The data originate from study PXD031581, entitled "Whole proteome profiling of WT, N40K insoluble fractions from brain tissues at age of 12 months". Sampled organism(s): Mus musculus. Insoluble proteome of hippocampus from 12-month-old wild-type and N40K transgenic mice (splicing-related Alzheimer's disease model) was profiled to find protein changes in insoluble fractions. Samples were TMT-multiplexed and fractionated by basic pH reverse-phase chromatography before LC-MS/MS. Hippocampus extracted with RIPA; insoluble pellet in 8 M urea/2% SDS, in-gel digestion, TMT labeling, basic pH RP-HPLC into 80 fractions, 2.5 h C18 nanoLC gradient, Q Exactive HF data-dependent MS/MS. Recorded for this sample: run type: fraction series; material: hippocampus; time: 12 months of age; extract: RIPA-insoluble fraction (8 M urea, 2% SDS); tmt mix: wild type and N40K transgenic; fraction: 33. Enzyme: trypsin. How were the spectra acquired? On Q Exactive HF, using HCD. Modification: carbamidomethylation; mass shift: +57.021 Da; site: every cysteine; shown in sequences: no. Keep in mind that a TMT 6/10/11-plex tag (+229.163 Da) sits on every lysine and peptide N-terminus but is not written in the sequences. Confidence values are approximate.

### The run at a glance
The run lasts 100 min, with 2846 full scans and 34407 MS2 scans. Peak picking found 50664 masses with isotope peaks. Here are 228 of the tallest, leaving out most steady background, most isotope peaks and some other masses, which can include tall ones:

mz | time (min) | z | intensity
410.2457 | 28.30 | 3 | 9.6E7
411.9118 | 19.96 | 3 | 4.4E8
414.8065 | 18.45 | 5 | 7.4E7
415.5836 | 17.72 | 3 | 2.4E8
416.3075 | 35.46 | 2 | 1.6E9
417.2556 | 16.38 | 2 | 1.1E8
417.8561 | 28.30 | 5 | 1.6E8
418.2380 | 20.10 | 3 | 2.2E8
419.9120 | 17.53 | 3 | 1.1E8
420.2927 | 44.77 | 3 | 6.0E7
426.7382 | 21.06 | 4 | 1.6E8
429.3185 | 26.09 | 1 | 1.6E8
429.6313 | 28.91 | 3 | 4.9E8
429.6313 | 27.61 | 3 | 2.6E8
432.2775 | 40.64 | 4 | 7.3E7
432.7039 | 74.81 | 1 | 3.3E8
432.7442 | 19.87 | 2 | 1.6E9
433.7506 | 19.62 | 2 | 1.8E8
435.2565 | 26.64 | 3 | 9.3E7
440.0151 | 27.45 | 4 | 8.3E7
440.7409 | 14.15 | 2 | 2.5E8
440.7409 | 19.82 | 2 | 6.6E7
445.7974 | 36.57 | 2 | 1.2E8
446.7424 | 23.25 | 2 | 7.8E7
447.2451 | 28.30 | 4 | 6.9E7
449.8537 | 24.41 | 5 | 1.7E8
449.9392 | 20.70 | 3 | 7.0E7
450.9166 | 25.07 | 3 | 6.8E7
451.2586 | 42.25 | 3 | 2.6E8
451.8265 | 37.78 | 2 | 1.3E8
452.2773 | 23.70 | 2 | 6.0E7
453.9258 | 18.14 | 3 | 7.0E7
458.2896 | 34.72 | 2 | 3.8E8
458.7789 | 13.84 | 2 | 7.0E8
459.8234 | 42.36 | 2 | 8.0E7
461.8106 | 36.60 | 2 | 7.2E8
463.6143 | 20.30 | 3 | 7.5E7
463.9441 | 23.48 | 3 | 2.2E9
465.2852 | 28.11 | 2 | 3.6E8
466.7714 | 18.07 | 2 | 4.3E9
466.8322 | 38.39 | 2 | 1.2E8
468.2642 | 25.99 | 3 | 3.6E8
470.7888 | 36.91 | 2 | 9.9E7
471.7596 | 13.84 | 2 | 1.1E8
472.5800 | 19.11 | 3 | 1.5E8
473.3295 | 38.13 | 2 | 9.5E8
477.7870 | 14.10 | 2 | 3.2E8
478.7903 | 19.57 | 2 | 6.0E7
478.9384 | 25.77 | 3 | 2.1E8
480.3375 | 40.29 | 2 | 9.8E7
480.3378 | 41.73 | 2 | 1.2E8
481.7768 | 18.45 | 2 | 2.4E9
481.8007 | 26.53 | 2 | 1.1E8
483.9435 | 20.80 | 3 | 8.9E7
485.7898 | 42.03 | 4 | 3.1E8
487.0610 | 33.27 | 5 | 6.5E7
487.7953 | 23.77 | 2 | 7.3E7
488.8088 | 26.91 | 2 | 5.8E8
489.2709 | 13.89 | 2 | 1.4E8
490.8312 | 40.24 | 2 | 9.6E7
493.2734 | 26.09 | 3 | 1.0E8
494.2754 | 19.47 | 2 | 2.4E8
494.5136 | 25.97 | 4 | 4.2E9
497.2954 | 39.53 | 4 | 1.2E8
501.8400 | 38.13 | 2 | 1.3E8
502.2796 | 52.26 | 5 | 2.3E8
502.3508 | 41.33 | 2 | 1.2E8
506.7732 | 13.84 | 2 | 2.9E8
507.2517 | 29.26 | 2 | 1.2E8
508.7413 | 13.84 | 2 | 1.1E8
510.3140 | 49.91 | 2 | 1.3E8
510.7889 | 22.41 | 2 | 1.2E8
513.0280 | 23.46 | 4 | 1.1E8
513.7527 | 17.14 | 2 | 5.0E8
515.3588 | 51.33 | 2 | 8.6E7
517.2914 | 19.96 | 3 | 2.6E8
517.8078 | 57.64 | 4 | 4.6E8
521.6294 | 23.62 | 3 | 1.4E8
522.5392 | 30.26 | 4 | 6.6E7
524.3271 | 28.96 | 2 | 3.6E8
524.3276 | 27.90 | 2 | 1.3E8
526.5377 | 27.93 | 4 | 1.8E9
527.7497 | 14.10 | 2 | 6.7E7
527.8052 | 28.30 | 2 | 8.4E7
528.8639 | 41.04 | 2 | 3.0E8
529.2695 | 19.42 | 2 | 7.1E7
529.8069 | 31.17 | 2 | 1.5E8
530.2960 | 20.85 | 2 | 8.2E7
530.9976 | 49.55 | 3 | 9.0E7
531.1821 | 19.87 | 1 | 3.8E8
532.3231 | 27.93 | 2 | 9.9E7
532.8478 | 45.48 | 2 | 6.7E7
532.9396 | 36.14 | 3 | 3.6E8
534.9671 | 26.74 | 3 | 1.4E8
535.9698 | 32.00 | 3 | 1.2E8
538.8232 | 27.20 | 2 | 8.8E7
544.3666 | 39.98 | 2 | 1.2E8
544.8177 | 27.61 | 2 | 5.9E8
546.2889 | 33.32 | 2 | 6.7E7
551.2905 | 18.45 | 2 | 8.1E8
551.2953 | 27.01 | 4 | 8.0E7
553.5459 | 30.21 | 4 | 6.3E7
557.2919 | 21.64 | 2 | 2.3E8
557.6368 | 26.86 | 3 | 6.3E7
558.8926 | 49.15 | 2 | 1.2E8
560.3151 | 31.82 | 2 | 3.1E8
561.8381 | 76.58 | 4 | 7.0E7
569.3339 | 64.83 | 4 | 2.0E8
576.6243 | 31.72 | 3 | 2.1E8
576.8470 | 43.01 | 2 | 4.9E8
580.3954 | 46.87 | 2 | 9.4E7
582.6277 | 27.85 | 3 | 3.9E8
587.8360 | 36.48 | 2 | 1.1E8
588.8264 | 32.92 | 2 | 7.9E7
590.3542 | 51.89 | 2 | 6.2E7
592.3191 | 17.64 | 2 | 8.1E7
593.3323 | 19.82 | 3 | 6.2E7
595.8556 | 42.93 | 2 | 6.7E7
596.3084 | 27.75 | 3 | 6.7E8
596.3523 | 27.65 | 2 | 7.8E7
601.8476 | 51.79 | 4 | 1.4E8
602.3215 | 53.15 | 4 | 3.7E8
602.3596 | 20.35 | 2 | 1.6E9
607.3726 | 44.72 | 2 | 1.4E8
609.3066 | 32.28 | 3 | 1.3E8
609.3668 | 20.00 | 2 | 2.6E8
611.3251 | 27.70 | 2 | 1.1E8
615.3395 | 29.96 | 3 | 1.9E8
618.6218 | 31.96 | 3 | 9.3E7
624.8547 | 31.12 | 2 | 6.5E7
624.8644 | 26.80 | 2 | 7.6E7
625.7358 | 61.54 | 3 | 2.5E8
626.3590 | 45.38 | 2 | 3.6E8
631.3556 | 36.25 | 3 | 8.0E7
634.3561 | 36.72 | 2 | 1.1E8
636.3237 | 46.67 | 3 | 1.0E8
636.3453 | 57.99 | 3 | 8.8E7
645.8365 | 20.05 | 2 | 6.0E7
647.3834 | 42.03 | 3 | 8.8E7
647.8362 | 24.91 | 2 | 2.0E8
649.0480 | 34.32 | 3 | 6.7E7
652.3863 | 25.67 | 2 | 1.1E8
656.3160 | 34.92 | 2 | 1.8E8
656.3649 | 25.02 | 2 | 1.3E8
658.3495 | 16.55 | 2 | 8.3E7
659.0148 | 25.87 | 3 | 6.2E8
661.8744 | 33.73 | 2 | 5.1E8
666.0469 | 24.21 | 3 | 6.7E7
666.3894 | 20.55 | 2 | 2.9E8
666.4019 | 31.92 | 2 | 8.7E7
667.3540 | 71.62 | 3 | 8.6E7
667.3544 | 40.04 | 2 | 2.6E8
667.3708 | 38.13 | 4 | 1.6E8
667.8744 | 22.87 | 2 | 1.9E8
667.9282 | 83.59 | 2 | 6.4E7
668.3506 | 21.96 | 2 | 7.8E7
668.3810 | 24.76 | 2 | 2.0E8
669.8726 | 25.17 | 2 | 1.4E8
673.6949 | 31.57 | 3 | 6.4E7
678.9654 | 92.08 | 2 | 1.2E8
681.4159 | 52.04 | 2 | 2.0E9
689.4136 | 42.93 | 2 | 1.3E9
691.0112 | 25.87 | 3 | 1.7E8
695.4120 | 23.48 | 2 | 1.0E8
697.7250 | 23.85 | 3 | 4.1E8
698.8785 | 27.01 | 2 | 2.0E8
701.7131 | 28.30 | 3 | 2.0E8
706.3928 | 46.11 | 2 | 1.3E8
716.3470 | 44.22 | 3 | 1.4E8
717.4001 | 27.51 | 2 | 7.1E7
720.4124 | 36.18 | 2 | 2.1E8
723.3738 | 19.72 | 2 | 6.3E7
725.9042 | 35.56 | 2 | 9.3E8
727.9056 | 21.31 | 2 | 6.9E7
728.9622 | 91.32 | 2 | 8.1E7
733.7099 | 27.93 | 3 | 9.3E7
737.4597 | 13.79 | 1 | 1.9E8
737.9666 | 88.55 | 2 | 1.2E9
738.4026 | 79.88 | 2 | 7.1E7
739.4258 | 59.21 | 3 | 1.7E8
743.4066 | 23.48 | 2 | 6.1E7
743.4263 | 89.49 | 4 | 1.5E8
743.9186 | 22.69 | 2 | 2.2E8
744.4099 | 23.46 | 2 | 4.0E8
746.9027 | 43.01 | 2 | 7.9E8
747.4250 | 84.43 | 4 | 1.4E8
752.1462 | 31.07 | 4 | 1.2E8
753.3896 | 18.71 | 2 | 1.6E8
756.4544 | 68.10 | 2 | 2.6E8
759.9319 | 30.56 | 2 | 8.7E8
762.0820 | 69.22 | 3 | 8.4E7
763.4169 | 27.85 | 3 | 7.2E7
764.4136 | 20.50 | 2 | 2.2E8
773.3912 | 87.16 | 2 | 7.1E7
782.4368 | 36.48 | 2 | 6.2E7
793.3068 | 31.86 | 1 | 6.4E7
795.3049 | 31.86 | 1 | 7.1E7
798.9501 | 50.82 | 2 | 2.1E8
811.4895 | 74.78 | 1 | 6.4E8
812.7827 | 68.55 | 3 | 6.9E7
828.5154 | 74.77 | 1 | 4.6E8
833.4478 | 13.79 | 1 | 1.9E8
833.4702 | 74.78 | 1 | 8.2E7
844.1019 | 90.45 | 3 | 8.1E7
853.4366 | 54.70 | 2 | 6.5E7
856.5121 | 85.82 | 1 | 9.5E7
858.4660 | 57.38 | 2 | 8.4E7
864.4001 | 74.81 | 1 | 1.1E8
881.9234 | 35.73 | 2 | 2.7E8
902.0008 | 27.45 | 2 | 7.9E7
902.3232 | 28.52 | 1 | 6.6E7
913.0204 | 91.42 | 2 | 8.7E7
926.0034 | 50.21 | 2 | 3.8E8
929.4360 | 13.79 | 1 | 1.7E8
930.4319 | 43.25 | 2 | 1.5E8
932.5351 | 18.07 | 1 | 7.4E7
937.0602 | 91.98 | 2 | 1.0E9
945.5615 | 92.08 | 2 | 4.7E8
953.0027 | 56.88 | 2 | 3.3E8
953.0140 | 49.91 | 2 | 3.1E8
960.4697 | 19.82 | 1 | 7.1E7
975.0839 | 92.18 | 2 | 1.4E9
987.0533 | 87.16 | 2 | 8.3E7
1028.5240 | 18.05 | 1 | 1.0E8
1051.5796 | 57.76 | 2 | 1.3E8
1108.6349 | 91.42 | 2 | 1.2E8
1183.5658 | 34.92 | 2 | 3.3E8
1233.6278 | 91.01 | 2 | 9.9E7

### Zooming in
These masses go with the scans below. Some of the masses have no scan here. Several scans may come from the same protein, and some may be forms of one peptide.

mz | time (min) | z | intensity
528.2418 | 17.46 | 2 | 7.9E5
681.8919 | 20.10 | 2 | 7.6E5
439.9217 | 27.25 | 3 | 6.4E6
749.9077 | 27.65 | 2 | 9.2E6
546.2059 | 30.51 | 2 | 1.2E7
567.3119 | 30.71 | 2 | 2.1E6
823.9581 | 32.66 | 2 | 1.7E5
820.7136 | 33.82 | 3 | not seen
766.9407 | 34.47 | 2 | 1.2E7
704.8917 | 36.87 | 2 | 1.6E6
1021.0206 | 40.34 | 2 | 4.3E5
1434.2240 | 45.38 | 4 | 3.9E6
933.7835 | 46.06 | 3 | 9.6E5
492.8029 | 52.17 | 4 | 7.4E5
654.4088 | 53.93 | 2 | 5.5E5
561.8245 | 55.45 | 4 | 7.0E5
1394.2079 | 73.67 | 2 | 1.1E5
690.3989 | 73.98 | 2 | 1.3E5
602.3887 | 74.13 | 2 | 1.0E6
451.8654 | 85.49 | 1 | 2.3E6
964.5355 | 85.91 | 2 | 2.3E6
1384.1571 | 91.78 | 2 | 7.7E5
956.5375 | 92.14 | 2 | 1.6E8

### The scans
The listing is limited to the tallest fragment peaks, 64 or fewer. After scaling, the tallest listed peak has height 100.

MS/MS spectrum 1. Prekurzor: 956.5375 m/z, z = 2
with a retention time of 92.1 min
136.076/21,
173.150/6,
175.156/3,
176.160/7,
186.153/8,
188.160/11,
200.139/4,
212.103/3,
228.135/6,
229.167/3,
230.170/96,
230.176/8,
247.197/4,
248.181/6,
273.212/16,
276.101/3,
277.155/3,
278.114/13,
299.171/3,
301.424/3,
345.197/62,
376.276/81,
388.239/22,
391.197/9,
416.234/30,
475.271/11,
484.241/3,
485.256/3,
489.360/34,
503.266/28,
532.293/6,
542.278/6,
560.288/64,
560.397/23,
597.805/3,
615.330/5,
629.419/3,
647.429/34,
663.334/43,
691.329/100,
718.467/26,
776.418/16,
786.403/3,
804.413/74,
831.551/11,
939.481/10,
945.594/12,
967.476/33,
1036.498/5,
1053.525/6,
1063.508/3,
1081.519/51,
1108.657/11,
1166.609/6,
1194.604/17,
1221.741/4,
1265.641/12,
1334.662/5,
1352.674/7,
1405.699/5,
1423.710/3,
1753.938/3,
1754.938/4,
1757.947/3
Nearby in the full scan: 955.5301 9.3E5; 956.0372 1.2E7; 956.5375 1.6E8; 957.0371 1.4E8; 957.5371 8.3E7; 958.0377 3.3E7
Ions assigned: y1 +K at 376.276, y2 +I at 489.360, y3 +A at 560.397, y4 +S at 647.429, y5 +A at 718.467, y6 +L at 831.551, y7 +N at 945.594, y8 +Y at 1108.657, y9 +L at 1221.741, b1 +D at 345.197, b2 +A at 416.234, b3 +S at 503.266, b4 +G at 560.288, b5 +M at 691.329, b6 +L at 804.413, b7 +Y at 967.476, b8 +N at 1081.519, b9 +L at 1194.604, b10 +A at 1265.641, b11 +S at 1352.674, b12 +A at 1423.710, y4-H2O at 629.419, b3-H2O at 485.256, b4-H2O at 542.278, b6-H2O at 786.403, b8-H2O at 1063.508, b11-H2O at 1334.662, b12-H2O at 1405.699, a2 at 388.239, a3 at 475.271, a4 at 532.293, a5 at 663.334, a6 at 776.418, a7 at 939.481, a8 at 1053.525, a9 at 1166.609, NL-CO internal at 200.139, NL internal at 228.135, SGM internal at 276.101, LY internal at 277.155, YN internal at 278.114, NLA internal at 299.171, LYN internal at 391.197, immonium Y at 136.076, cleaved tag at 230.170
Suggested sequence: DASGMLYNLASAIK
Conf.: confident, 99%
Competing matches: -
From: Serine/threonine-protein kinase DCLK1 (Dclk1, Q9JLM8)

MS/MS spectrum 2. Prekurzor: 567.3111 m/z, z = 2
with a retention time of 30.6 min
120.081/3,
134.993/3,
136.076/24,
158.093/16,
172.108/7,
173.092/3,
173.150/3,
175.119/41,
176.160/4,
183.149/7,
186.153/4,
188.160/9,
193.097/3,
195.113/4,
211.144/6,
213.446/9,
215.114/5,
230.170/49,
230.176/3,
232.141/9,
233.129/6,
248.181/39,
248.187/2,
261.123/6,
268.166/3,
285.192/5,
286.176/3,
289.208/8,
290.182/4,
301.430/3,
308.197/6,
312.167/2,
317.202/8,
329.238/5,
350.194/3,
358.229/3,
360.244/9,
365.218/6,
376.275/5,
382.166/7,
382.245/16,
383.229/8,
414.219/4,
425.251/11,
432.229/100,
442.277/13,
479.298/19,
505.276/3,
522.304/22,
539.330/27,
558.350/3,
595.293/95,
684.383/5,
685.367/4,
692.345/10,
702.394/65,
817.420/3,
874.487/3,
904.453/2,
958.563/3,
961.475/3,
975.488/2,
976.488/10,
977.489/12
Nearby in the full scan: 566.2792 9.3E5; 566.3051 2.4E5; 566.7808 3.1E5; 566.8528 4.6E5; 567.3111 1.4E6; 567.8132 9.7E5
Ions assigned: y1 +R at 175.119, y2 +G at 232.141, y4 +PL at 442.277, y5 +P at 539.330, y6 +Y at 702.394, y7 +D at 817.420, b1 +S at 317.202, b2 +D at 432.229, b3 +Y at 595.293, b4 +P at 692.345, y1-NH3 at 158.093, y2-NH3 at 215.114, y4-NH3 at 425.251, y5-NH3 at 522.304, y6-NH3 at 685.367, b2-H2O at 414.219, a1 at 289.208, PL-CO internal at 183.149, PP internal at 195.113, PL internal at 211.144, YP-CO internal at 233.129, YP internal at 261.123, PLG internal at 268.166, PPL internal at 308.197, PPLG internal at 365.218, immonium Y at 136.076, cleaved tag at 230.170
Suggested sequence: SDYPPLGR
Conf.: confident, 99%
Competing matches: -
From: Elongation factor 1-alpha 1 (Eef1a1, P10126)

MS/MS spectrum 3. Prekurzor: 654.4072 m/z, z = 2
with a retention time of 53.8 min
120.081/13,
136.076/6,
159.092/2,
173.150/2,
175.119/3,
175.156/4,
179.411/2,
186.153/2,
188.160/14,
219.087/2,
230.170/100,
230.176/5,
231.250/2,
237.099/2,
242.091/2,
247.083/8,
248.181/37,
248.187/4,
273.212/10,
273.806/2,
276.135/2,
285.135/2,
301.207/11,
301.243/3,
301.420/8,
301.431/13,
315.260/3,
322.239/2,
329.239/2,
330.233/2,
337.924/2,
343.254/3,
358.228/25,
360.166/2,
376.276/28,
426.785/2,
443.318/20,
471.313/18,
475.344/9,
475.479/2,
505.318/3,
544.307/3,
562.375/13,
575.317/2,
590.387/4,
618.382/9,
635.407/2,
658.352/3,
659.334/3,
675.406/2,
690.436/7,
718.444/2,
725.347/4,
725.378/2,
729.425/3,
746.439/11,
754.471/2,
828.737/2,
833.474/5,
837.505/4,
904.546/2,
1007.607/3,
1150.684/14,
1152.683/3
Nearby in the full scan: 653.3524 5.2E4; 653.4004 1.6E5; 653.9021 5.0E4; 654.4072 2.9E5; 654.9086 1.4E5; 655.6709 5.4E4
Ions assigned: y1 +K at 376.276, y2 +V at 475.344, y3 +S at 562.375, y4 +Q at 690.436, y5 +F at 837.505, b1 +Q at 358.228, b2 +L at 471.313, b3 +F at 618.382, b4 +Q at 746.439, b5 +S at 833.474, a1 at 330.233, a2 at 443.318, a3 at 590.387, a4 at 718.444, immonium F at 120.081, cleaved tag at 230.170
Suggested sequence: QLFQSVK
Conf.: confident, 99%
Competing matches: -
From: Protein broad-minded (Tbc1d32, Q3URV1)

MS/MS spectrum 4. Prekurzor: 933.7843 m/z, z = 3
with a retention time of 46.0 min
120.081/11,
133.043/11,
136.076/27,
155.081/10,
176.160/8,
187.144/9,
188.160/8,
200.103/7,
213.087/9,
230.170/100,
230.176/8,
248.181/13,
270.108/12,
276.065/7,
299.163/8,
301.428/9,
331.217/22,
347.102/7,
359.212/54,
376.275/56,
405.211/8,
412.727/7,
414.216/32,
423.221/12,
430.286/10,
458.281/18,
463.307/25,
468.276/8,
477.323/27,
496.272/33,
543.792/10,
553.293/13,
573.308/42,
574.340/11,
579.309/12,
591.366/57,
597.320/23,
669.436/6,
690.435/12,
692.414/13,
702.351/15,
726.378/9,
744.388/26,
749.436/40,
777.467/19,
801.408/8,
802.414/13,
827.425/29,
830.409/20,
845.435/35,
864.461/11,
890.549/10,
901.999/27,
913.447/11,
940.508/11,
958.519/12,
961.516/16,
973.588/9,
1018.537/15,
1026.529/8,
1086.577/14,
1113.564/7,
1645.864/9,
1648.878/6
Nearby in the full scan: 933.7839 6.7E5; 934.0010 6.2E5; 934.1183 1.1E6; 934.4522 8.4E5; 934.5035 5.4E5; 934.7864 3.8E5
Ions assigned: y1 +K at 376.275, y2 +T at 477.323, y3 +N at 591.366, y4 +T at 692.414, y5 +G at 749.436, y6 +D at 864.461, y7 +P at 961.516, y8 +G at 1018.537, b1 +E at 359.212, b2 +H at 496.272, b3 +T at 597.320, b3++ at 299.163, b4 +F at 744.388, b5 +T at 845.435, b5++ at 423.221, b6 +I at 958.519, b7 +Q at 1086.577, b7++ at 543.792, b8++ +A at 579.309, y3-NH3 at 574.340, b4-H2O at 726.378, b5-H2O at 827.425, b5-H2O++ at 414.216, b6-H2O at 940.508, a1 at 331.217, a2 at 468.276, GP internal at 155.081, QA internal at 200.103, PD internal at 213.087, GPD internal at 270.108, DC internal at 276.065, CGE internal at 347.102, immonium F at 120.081, immonium C(cam) at 133.043, immonium Y at 136.076, cleaved tag at 230.170
Suggested sequence: EHTFTIQAYDCGEGPDGTNTK
Conf.: confident, 99%
Competing matches: -
From: Calsyntenin-3 (Clstn3, Q99JH7)
Probably co-isolated: EVDEQM(ox)LSVQSK, 2+, precursor 934.00. Ions: b2 at 458.281, y2 at 463.307, b3 at 573.308, y4 at 690.435, b4 at 702.351, y5 at 777.467, b5 at 830.409, y6 at 890.549

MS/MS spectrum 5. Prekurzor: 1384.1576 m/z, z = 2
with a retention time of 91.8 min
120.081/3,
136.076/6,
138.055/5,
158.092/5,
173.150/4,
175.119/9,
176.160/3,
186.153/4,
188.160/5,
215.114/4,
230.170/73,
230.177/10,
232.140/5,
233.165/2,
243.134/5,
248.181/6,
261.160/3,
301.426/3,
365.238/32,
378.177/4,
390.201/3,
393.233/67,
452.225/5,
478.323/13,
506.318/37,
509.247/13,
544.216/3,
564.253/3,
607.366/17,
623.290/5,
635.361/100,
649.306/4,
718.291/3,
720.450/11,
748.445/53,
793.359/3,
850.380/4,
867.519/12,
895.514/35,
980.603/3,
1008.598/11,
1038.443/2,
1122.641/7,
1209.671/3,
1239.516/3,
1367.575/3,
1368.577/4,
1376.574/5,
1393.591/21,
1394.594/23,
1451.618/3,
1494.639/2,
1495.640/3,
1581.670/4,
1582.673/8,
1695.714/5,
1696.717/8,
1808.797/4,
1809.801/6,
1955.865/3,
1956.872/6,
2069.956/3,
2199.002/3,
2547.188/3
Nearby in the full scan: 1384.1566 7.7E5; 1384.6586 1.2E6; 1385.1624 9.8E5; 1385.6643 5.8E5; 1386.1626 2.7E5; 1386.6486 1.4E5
Ions assigned: y1 +R at 175.119, y2 +G at 232.140, y4 +GY at 452.225, y5 +G at 509.247, b1 +Y at 393.233, b2 +I at 506.318, b3 +E at 635.361, b4 +L at 748.445, b5 +F at 895.514, b6 +L at 1008.598, b7 +N at 1122.641, b8 +S at 1209.671, y1-NH3 at 158.092, y2-NH3 at 215.114, y3-NH3 at 378.177, y12-CH4SO at 1038.443, y15-CH4SO at 1239.516, y17-CH4SO at 1393.591, y18-CH4SO at 1494.639, y19-CH4SO at 1581.670, y20-CH4SO at 1695.714, y21-CH4SO at 1808.797, y22-CH4SO at 1955.865, a1 at 365.238, a2 at 478.323, a3 at 607.366, a4 at 720.450, a5 at 867.519, a6 at 980.603, LF-CO internal at 233.165, IE internal at 243.134, LF internal at 261.160, ELF internal at 390.201, immonium F at 120.081, immonium Y at 136.076, cleaved tag at 230.170, y17-CH4SO 13C at 1394.594, y18-CH4SO 13C at 1495.640, y19-CH4SO 13C at 1582.673, y20-CH4SO 13C at 1696.717, y21-CH4SO 13C at 1809.801, y22-CH4SO 13C at 1956.872
Suggested sequence: YIELFLNSTPGGGSGM(ox)GGSGMGGYGR
Conf.: leaning, 65%
Competing matches: YIELFLNSTPGGGSGMGGSGM(ox)GGYGR, doubtful, 20%
These differ only in where the modification sits.
From: Heterogeneous nuclear ribonucleoprotein H3 (Hnrnph3, D3Z3N4)

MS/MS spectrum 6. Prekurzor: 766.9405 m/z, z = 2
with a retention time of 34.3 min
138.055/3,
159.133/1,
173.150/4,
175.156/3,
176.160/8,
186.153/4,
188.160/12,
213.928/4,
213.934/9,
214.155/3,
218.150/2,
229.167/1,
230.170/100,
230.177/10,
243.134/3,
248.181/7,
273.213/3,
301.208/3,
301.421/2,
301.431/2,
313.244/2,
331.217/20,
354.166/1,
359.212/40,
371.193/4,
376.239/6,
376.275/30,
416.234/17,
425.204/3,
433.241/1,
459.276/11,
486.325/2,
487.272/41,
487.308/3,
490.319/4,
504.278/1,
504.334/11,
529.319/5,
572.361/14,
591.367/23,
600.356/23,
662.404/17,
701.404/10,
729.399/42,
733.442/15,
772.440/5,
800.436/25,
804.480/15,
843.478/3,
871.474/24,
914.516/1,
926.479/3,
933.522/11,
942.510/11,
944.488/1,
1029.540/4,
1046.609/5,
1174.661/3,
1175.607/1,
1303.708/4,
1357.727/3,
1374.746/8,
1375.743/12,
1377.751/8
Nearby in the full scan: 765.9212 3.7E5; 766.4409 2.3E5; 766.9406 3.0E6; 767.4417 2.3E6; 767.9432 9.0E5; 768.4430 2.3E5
Ions assigned: y1 +K at 376.275, y2 +Q at 504.334, y3 +S at 591.367, y4 +A at 662.404, y5 +A at 733.442, y6 +A at 804.480, y7 +E at 933.522, y8 +L at 1046.609, y9 +Q at 1174.661, b1 +E at 359.212, b2 +Q at 487.272, b3 +L at 600.356, b4 +E at 729.399, b5 +A at 800.436, b6 +A at 871.474, b7 +A at 942.510, b8 +S at 1029.540, y2-H2O at 486.325, y2-NH3 at 487.308, a1 at 331.217, a2 at 459.276, a3 at 572.361, a4 at 701.404, a5 at 772.440, a6 at 843.478, a7 at 914.516, LE internal at 243.134, QLE internal at 371.193, cleaved tag at 230.170
Suggested sequence: EQLEAAASQK
Conf.: confident, 99%
Competing matches: -
From: Potassium voltage-gated channel subfamily KQT member 3 (Kcnq3, Q8K3F6)

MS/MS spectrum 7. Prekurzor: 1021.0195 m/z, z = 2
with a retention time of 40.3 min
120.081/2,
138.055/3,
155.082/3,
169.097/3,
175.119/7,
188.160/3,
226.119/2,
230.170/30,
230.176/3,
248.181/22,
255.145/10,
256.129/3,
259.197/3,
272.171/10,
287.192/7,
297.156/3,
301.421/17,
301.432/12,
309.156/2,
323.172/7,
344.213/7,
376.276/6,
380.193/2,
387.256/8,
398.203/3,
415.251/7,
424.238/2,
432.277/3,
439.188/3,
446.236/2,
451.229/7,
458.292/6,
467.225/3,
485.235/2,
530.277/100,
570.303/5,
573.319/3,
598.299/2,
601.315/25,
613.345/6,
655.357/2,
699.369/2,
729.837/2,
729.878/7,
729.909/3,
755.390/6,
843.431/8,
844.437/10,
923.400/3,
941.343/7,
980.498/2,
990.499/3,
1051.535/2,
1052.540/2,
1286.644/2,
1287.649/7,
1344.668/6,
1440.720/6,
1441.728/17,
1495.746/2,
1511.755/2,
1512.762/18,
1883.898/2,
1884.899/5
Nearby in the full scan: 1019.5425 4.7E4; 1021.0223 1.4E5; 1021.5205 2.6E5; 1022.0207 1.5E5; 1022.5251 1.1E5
Ions assigned: y1 +R at 175.119, y2 +P at 272.171, y4 +SS at 446.236, y9 at 843.431, y10 +F at 990.499, y14 at 1286.644, y16 +PG at 1440.720, y17 +A at 1511.755, b1 +G at 287.192, b2 +G at 344.213, b3 +A at 415.251, b4 +D at 530.277, b5 +A at 601.315, b7 +PG at 755.390, b10 +PAG at 980.498, b11 +A at 1051.535, y2-NH3 at 255.145, y6-H2O at 570.303, a1 at 259.197, a3 at 387.256, a5 at 573.319, PG internal at 155.082, AP internal at 169.097, APG internal at 226.119, PAS internal at 256.129, PAGA internal at 297.156, APGP internal at 323.172, PGPAG internal at 380.193, PASAA internal at 398.203, PGPAGA internal at 451.229, PASAAS internal at 485.235, immonium F at 120.081, cleaved tag at 230.170, b11 13C at 1052.540
Suggested sequence: GGADAPGPAGAFPASAASSPR
Conf.: confident, 99%
Competing matches: -
From: Growth arrest-specific protein 1 (Gas1, Q01721)

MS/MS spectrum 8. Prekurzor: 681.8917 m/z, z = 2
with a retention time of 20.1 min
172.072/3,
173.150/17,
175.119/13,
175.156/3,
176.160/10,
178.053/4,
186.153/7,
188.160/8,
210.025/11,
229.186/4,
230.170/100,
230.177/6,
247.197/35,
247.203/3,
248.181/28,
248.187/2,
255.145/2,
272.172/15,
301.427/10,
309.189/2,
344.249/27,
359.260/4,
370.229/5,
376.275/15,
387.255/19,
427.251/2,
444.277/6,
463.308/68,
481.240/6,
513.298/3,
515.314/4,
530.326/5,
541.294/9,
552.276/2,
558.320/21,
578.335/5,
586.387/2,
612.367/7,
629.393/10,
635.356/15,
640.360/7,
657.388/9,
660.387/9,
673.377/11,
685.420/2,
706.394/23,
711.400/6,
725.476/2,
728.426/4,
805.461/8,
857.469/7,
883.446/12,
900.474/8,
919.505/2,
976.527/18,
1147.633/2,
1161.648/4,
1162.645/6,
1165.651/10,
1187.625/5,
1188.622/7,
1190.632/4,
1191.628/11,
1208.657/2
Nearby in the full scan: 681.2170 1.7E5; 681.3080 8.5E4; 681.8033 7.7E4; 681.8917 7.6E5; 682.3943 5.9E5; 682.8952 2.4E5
Ions assigned: y1 +K at 376.275, y2 +S at 463.308, y3 +D at 578.335, y4 +G at 635.356, y5 +A at 706.394, y6 +V at 805.461, y7 +N at 919.505, y8 +G at 976.527, b1 +R(cit) at 387.255, b2 +G at 444.277, b3 +N at 558.320, b4 +V at 657.388, b5 +A at 728.426, b7 +GD at 900.474, b2-NH3 at 427.251, b3-NH3 at 541.294, b4-NH3 at 640.360, b5-NH3 at 711.400, b7-NH3 at 883.446, a1 at 359.260, a3 at 530.326, a4 at 629.393, prec-NH3++ at 673.377, cleaved tag at 230.170
Suggested sequence: R(cit)GNVAGDSK
Conf.: fairly confident, 90%
Competing matches: -
From: Elongation factor 1-alpha 1 (Eef1a1, P10126)

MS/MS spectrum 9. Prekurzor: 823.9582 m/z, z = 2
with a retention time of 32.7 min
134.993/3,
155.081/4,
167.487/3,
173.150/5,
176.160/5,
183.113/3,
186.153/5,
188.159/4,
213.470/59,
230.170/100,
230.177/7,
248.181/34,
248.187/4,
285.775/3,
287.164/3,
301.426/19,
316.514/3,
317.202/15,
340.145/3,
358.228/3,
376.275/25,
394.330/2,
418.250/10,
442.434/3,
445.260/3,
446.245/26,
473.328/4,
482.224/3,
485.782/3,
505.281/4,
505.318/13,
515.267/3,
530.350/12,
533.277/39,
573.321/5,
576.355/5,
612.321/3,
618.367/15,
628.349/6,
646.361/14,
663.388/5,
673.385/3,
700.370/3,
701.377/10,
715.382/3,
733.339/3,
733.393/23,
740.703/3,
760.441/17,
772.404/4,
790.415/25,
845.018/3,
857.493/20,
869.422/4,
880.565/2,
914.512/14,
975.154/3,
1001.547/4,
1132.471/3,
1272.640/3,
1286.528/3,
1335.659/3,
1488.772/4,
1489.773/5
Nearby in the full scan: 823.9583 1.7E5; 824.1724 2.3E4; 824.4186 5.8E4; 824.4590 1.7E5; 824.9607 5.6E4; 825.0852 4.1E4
Ions assigned: y1 +K at 376.275, y2 +E at 505.318, y3 +A at 576.355, y4 +S at 663.388, y5 +P at 760.441, y6 +P at 857.493, y7 +G at 914.512, y8 +S at 1001.547, b1 +S at 317.202, b2 +E at 446.245, b3 +S at 533.277, b4 +L at 646.361, b5 +S at 733.393, b6 +G at 790.415, b3-H2O at 515.267, b4-H2O at 628.349, b5-H2O at 715.382, b6-H2O at 772.404, a2 at 418.250, a3 at 505.281, a4 at 618.367, GP internal at 155.081, PPSAE internal at 482.224, cleaved tag at 230.170
Suggested sequence: SESLSGPPSAEK
Conf.: confident, 99%
Competing matches: -
From: AP-4 complex subunit epsilon-1 (Ap4e1, Q80V94)

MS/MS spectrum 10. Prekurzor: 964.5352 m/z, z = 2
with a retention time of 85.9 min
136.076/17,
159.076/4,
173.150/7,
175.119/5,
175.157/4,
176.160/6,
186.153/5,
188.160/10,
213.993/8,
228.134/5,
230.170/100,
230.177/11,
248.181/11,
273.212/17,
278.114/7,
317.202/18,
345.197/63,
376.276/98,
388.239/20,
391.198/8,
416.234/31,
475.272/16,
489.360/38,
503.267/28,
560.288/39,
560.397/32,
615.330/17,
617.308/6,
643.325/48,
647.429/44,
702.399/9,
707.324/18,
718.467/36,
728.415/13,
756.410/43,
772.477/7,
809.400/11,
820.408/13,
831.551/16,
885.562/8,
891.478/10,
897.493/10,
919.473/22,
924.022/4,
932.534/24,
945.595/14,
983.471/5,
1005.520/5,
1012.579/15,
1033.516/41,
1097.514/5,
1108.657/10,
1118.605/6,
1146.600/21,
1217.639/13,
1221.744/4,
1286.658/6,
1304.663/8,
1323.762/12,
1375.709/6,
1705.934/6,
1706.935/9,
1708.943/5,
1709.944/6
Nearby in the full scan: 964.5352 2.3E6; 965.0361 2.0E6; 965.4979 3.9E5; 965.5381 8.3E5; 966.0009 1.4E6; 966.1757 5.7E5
Compared with scan 1, this peptide measures about 16.00 Da heavier. The peaks in common include that scan's y2, y3, y4, y5, y6, y7, y8 and y9. Shifted by that mass: that scan's b5 to 707.324, b6 to 820.408, b7 to 983.471, b8 to 1097.514.
Ions assigned: y1 +K at 376.276, y2 +I at 489.360, y3 +A at 560.397, y4 +S at 647.429, y5 +A at 718.467, y6 +L at 831.551, y7 +N at 945.595, y8 +Y at 1108.657, y9 +L at 1221.744, b1 +D at 345.197, b2 +A at 416.234, b3 +S at 503.267, b4 +G at 560.288, b5 +M(ox) at 707.324, b6 +L at 820.408, b7 +Y at 983.471, b8 +N at 1097.514, b5-CH4SO at 643.325, b6-CH4SO at 756.410, b7-CH4SO at 919.473, b8-CH4SO at 1033.516, b9-CH4SO at 1146.600, b10-CH4SO at 1217.639, b11-CH4SO at 1304.663, b12-CH4SO at 1375.709, a1 at 317.202, a2 at 388.239, a3 at 475.272, prec-CH4SO++ at 932.534, AS internal at 159.076, NL internal at 228.134, YN internal at 278.114, LYN internal at 391.198, immonium Y at 136.076, cleaved tag at 230.170
Suggested sequence: DASGM(ox)LYNLASAIK
Conf.: confident, 99%
Competing matches: -
From: Serine/threonine-protein kinase DCLK1 (Dclk1, Q9JLM8)

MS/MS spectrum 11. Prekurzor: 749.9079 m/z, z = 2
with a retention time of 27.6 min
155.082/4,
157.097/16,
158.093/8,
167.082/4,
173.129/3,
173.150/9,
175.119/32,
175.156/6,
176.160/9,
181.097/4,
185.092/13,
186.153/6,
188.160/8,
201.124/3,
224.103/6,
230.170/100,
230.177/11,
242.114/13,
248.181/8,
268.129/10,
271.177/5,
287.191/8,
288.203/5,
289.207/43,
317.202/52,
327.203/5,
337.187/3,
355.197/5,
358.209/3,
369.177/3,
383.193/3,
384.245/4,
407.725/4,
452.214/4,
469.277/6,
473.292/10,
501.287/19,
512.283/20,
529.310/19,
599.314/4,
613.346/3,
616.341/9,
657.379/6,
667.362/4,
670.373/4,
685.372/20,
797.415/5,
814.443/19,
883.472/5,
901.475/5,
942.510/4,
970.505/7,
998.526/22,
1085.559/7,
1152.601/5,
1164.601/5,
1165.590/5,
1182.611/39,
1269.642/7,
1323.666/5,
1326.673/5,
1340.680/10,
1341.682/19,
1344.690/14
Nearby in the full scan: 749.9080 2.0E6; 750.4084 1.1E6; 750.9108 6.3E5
Ions assigned: y1 +R at 175.119, y2 +L at 288.203, y5 +PGS at 529.310, y6 +S at 616.341, y8 +PT at 814.443, y8++ at 407.725, y9 +S at 901.475, y10 +P at 998.526, y11 +S at 1085.559, y12 +P at 1182.611, b1 +S at 317.202, b3 +PS at 501.287, b5 +PS at 685.372, b7 +PT at 883.472, b8 +S at 970.505, y1-NH3 at 158.093, y2-NH3 at 271.177, y3-NH3 at 358.209, y5-NH3 at 512.283, y6-NH3 at 599.314, y8-NH3 at 797.415, y12-H2O at 1164.601, y12-NH3 at 1165.590, b5-H2O at 667.362, a1 at 289.207, a3 at 473.292, a5 at 657.379, a8 at 942.510, PG internal at 155.082, PS-CO internal at 157.097, PS-H2O internal at 167.082, SL-CO internal at 173.129, PS internal at 185.092, SL internal at 201.124, SPG-H2O internal at 224.103, SPG internal at 242.114, PGSL internal at 355.197, PSPS internal at 369.177, PSPT internal at 383.193, cleaved tag at 230.170
Suggested sequence: SPSPSPTSPGSLR
Conf.: confident, 99%
Competing matches: -
From: Serine/threonine-protein kinase DCLK1 (Dclk1, Q9JLM8)

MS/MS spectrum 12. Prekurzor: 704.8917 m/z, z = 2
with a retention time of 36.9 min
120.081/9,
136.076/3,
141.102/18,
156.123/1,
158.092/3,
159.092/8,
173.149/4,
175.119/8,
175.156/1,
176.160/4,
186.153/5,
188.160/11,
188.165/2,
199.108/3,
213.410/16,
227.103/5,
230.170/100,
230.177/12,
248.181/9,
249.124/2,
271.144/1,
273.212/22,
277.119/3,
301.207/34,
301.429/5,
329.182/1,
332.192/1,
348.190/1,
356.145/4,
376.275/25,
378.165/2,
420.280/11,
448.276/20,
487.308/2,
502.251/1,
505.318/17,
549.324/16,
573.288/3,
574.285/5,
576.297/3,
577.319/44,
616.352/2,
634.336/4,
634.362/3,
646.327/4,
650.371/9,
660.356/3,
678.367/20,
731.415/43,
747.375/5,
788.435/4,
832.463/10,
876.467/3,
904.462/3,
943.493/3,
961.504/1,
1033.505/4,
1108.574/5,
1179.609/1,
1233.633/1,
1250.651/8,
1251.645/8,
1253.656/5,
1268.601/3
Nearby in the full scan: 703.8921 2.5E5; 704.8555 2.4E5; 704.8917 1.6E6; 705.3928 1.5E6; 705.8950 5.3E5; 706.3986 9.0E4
Ions assigned: y1 +K at 376.275, y2 +E at 505.318, y3 +E at 634.362, y4 +P at 731.415, y5 +T at 832.463, y6 +E at 961.504, y7 +F at 1108.574, b1 +A at 301.207, b2 +F at 448.276, b3 +E at 577.319, b4 +T at 678.367, b6 +PE at 904.462, b7 +E at 1033.505, y2-H2O at 487.308, y3-H2O at 616.352, y6-H2O at 943.493, b4-H2O at 660.356, a1 at 273.212, a2 at 420.280, a3 at 549.324, a4 at 650.371, a6 at 876.467, TP internal at 199.108, PE internal at 227.103, FE-CO internal at 249.124, FE internal at 277.119, PEE internal at 356.145, FET internal at 378.165, immonium F at 120.081, cleaved tag at 230.170
Suggested sequence: AFETPEEK
Conf.: confident, 99%
Competing matches: -
From: Splicing factor Cactin (Cactin, Q9CS00)

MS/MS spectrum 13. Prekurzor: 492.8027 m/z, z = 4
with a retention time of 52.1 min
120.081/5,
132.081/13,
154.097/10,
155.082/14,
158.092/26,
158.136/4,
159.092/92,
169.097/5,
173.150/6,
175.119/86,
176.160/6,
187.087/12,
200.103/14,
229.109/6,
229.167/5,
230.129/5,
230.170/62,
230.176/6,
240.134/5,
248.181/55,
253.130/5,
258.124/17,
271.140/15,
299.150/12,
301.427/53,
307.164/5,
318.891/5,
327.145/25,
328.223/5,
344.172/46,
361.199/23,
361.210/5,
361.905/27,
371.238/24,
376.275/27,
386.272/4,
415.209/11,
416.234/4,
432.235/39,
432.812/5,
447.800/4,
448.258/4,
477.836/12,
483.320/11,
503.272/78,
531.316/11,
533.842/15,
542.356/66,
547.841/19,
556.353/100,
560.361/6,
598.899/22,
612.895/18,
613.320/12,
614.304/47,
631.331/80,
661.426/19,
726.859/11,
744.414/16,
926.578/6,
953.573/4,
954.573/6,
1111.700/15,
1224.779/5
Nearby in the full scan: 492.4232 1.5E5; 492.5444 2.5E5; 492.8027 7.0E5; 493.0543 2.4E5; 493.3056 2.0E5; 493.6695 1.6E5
Ions assigned: y1 +R at 175.119, y2 +W at 361.199, y3 +A at 432.235, y4 +A at 503.272, y5 +Q at 631.331, y6 +I at 744.414, b1 +R at 386.272, b5+++ at 328.223, b6 +E at 1111.700, b6++ at 556.353, b6+++ at 371.238, b7 +L at 1224.779, b7++ at 612.895, y1-NH3 at 158.092, y2-NH3 at 344.172, y3-NH3 at 415.209, y5-NH3 at 614.304, b4-NH3++ at 447.800, b5-NH3++ at 483.320, b6-NH3++ at 547.841, PA internal at 169.097, QA internal at 200.103, AW-CO internal at 230.129, PAA internal at 240.134, AW internal at 258.124, QAA internal at 271.140, immonium W at 159.092, cleaved tag at 230.170
Suggested sequence: RKPAAELIQAAWR
Conf.: confident, 99%
Competing matches: -
From: Potassium voltage-gated channel subfamily KQT member 3 (Kcnq3, Q8K3F6)

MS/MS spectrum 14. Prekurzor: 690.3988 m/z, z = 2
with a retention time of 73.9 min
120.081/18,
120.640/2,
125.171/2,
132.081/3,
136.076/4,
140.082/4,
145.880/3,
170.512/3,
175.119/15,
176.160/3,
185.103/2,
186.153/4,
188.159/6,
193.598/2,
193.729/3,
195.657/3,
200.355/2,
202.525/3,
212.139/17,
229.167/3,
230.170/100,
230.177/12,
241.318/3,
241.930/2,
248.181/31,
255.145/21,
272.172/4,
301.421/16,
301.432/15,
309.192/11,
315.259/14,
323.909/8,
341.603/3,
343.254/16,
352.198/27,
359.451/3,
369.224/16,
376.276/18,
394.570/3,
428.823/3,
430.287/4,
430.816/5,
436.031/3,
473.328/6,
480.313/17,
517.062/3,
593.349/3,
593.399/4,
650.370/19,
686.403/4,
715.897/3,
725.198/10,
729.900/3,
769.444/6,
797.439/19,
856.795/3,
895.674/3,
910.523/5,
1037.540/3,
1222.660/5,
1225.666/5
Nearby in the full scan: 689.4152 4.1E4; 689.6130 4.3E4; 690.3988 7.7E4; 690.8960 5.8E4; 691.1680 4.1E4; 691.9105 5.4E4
Ions assigned: y1 +R at 175.119, y2 +P at 272.172, y3 +P at 369.224, y9 at 1037.540, b1 +L at 343.254, b2 +S at 430.287, b3 +Y at 593.349, b4 +G at 650.370, b5 +F at 797.439, b6 +L at 910.523, y2-NH3 at 255.145, y3-NH3 at 352.198, a1 at 315.259, a5 at 769.444, immonium F at 120.081, immonium Y at 136.076, cleaved tag at 230.170
Suggested sequence: LSYGFLTPPR
Conf.: confident, 99%
Competing matches: -
From: Ectonucleotide pyrophosphatase/phosphodiesterase family member 1 (Enpp1, P06802)

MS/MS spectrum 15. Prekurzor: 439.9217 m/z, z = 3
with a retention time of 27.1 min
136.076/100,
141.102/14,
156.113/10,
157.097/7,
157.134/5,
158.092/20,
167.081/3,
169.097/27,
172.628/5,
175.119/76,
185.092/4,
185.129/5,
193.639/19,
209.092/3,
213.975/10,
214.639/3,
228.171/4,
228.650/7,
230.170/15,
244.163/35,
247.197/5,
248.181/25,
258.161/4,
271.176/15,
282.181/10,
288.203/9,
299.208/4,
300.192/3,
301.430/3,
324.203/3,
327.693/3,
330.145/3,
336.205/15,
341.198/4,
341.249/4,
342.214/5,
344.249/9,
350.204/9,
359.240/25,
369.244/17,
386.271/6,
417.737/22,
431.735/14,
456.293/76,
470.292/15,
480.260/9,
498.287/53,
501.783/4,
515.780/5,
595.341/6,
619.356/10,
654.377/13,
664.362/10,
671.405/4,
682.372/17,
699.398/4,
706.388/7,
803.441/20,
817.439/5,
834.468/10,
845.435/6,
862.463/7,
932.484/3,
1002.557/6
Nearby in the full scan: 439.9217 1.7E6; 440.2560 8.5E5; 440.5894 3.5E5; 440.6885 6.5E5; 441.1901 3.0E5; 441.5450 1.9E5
Ions assigned: y1 +R at 175.119, y2 +L at 288.203, y3 +A at 359.240, y4 +P at 456.293, y4++ at 228.650, y5 +Y at 619.356, y6 +S at 706.388, y7 +P at 803.441, y8 +E at 932.484, b1 +R at 386.271, b1++ at 193.639, b2++ +E at 258.161, b4 +PS at 699.398, b4++ at 350.204, b5 +Y at 862.463, b5++ at 431.735, b6++ +P at 480.260, b7++ +A at 515.780, y1-NH3 at 158.092, y2-NH3 at 271.176, y3-NH3 at 342.214, b2-NH3 at 498.287, b3-NH3 at 595.341, b4-NH3 at 682.372, b4-H2O++ at 341.198, b5-NH3 at 845.435, a4 at 671.405, a5 at 834.468, PA-CO internal at 141.102, PS-CO internal at 157.097, AL-CO internal at 157.134, PS-H2O internal at 167.081, PA internal at 169.097, PS internal at 185.092, AL internal at 185.129, PAL internal at 282.181, immonium Y at 136.076, cleaved tag at 230.170
Suggested sequence: REPSYPALR
Conf.: confident, 99%
Competing matches: -
From: Apical junction component 1 homolog (Ajm1, A2AJA9)

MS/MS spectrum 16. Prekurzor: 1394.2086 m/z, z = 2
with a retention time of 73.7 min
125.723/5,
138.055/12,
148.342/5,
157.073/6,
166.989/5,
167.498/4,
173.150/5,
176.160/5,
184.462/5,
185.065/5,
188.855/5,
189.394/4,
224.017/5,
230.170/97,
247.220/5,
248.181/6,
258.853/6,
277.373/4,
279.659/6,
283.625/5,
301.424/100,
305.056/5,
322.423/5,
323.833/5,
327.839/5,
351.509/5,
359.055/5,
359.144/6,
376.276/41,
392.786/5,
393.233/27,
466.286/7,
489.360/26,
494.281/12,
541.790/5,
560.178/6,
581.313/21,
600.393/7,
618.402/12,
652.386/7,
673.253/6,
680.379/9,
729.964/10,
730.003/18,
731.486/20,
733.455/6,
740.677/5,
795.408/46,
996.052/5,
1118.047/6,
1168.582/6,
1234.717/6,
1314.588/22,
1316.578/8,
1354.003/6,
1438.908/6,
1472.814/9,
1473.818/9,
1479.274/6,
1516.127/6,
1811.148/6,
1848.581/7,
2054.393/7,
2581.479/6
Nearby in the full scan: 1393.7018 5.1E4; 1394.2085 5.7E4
Ions assigned: y1 +K at 376.276, y2 +L at 489.360, y3 +E at 618.402, y4 +L at 731.486, y12 at 1472.814, b1 +Y at 393.233, b2 +T at 494.281, b3 +S at 581.313, b4 +V at 680.379, b5 +D at 795.408, b10 at 1314.588, y3-H2O at 600.393, a2 at 466.286, a4 at 652.386, cleaved tag at 230.170, y12 13C at 1473.818
Suggested sequence: YTSVDTSSEDPGNSESGILELK picked at isotope +1
Conf.: fairly confident, 90%
Competing matches: -
From: Cytoplasmic dynein 2 heavy chain 1 (Dync2h1, Q45VK7)

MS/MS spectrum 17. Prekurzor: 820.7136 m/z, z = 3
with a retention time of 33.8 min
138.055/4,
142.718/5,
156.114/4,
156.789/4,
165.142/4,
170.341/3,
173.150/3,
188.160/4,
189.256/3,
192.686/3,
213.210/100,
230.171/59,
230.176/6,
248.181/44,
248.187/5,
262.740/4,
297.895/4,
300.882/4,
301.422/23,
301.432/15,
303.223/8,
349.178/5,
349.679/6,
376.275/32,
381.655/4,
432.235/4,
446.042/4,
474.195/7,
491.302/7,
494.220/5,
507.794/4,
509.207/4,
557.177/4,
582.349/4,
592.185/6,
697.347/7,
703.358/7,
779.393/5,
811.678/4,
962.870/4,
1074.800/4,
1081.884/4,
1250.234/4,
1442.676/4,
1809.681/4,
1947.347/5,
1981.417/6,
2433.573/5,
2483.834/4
Ions assigned: y1 +K at 376.275, y2 +D at 491.302, y4 +CQ at 779.393, b4 at 697.347, b4++ at 349.178, b6++ +CC at 509.207, a1 at 303.223, cleaved tag at 230.171, b4++ 13C at 349.679
Suggested sequence: THNDCCINYSSVCQDK picked at isotope +1
Conf.: fairly confident, 85%
Competing matches: -
From: Ectonucleotide pyrophosphatase/phosphodiesterase family member 1 (Enpp1, P06802)

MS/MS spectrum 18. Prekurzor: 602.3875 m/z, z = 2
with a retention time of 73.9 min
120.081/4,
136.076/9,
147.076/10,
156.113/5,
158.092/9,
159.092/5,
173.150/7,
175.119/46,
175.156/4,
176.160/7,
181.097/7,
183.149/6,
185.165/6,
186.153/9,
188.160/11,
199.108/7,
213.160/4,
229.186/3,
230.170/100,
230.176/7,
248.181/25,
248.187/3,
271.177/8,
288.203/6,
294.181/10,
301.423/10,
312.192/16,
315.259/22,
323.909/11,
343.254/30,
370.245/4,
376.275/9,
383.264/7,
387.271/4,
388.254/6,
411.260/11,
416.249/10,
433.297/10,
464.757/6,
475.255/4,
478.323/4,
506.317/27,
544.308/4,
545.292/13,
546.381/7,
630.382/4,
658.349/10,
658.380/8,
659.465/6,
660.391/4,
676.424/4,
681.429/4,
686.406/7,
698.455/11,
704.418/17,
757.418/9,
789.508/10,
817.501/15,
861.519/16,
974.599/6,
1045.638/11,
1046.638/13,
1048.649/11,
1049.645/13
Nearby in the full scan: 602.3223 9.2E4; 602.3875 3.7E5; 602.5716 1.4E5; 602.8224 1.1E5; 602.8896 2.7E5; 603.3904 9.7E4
Ions assigned: y1 +R at 175.119, y2 +I at 288.203, y3 +V at 387.271, y6 +PTL at 698.455, y7 +Y at 861.519, b1 +L at 343.254, b2 +Y at 506.317, b4 +PT at 704.418, b5 +L at 817.501, y1-NH3 at 158.092, y2-NH3 at 271.177, y3-NH3 at 370.245, y6-NH3 at 681.429, b4-H2O at 686.406, a1 at 315.259, a2 at 478.323, a4 at 676.424, a5 at 789.508, PTL-H2O internal at 294.181, PTL internal at 312.192, PTLV internal at 411.260, YPTL internal at 475.255, immonium Y at 136.076, cleaved tag at 230.170
Suggested sequence: LYPTLVIR
Conf.: confident, 99%
Competing matches: -
From: Elongator complex protein 3 (Elp3, Q9CZX0)

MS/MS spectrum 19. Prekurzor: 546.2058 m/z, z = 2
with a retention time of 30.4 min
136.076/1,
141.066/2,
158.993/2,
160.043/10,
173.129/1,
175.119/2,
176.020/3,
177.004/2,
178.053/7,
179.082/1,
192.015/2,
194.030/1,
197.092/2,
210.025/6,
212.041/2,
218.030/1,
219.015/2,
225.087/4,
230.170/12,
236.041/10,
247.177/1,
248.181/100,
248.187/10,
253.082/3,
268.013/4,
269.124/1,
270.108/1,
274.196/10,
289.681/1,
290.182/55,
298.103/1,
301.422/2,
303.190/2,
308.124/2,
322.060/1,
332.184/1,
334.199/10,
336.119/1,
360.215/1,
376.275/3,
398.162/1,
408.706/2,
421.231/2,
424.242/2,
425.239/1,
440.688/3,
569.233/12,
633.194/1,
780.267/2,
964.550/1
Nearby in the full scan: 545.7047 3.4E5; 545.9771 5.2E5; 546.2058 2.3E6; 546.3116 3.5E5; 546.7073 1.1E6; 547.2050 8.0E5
Ions assigned: no assignments
Suggested sequence: no reliable match

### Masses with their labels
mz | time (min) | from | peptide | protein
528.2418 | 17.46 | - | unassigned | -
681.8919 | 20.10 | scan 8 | R(cit)GNVAGDSK | Eef1a1
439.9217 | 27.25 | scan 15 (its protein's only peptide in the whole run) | REPSYPALR | Ajm1 (rests on one peptide)
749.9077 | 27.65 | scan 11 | SPSPSPTSPGSLR | Dclk1
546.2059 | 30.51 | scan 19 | unassigned | -
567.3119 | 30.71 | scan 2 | SDYPPLGR | Eef1a1
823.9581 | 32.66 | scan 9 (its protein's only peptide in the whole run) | SESLSGPPSAEK | Ap4e1 (rests on one peptide)
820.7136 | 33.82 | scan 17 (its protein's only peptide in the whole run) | THNDCCINYSSVCQDK picked at isotope +1 | Enpp1 (rests on one peptide)
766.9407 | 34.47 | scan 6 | EQLEAAASQK | Kcnq3
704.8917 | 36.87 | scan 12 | AFETPEEK | Cactin
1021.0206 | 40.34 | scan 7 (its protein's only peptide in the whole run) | GGADAPGPAGAFPASAASSPR | Gas1 (rests on one peptide)
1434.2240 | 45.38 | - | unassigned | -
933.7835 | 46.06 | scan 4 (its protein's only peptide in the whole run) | EHTFTIQAYDCGEGPDGTNTK | Clstn3 (rests on one peptide)
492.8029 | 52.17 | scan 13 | RKPAAELIQAAWR | Kcnq3
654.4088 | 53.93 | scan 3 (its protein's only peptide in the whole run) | QLFQSVK | Tbc1d32 (rests on one peptide)
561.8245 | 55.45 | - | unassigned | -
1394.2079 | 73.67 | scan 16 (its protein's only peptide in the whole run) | YTSVDTSSEDPGNSESGILELK picked at isotope +1 | Dync2h1 (rests on one peptide)
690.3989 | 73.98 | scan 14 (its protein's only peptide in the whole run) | LSYGFLTPPR | Enpp1 (rests on one peptide)
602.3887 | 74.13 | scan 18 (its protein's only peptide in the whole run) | LYPTLVIR | Elp3 (rests on one peptide)
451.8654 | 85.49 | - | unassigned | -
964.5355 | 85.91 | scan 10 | DASGM(ox)LYNLASAIK | Dclk1
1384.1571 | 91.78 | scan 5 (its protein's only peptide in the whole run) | YIELFLNSTPGGGSGM(ox)GGSGMGGYGR (site uncertain) | Hnrnph3 (rests on one peptide)
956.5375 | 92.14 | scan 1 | DASGMLYNLASAIK | Dclk1

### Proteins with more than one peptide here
- Scans 1, 10 and 11: 2 peptides of Serine/threonine-protein kinase DCLK1 (Dclk1, Q9JLM8). These scans cover residues 330-342 and 503-516 of its 756 residues.
- Scans 2 and 8: 2 peptides of Elongation factor 1-alpha 1 (Eef1a1, P10126). These scans cover residues 322-330 and 416-423 of its 462 residues.
- Scans 6 and 13: 2 peptides of Potassium voltage-gated channel subfamily KQT member 3 (Kcnq3, Q8K3F6). These scans cover residues 373-385 and 415-424 of its 873 residues.
- Scans 14 and 17: 2 peptides of Ectonucleotide pyrophosphatase/phosphodiesterase family member 1 (Enpp1, P06802). These scans cover residues 154-169 and 716-725 of its 906 residues.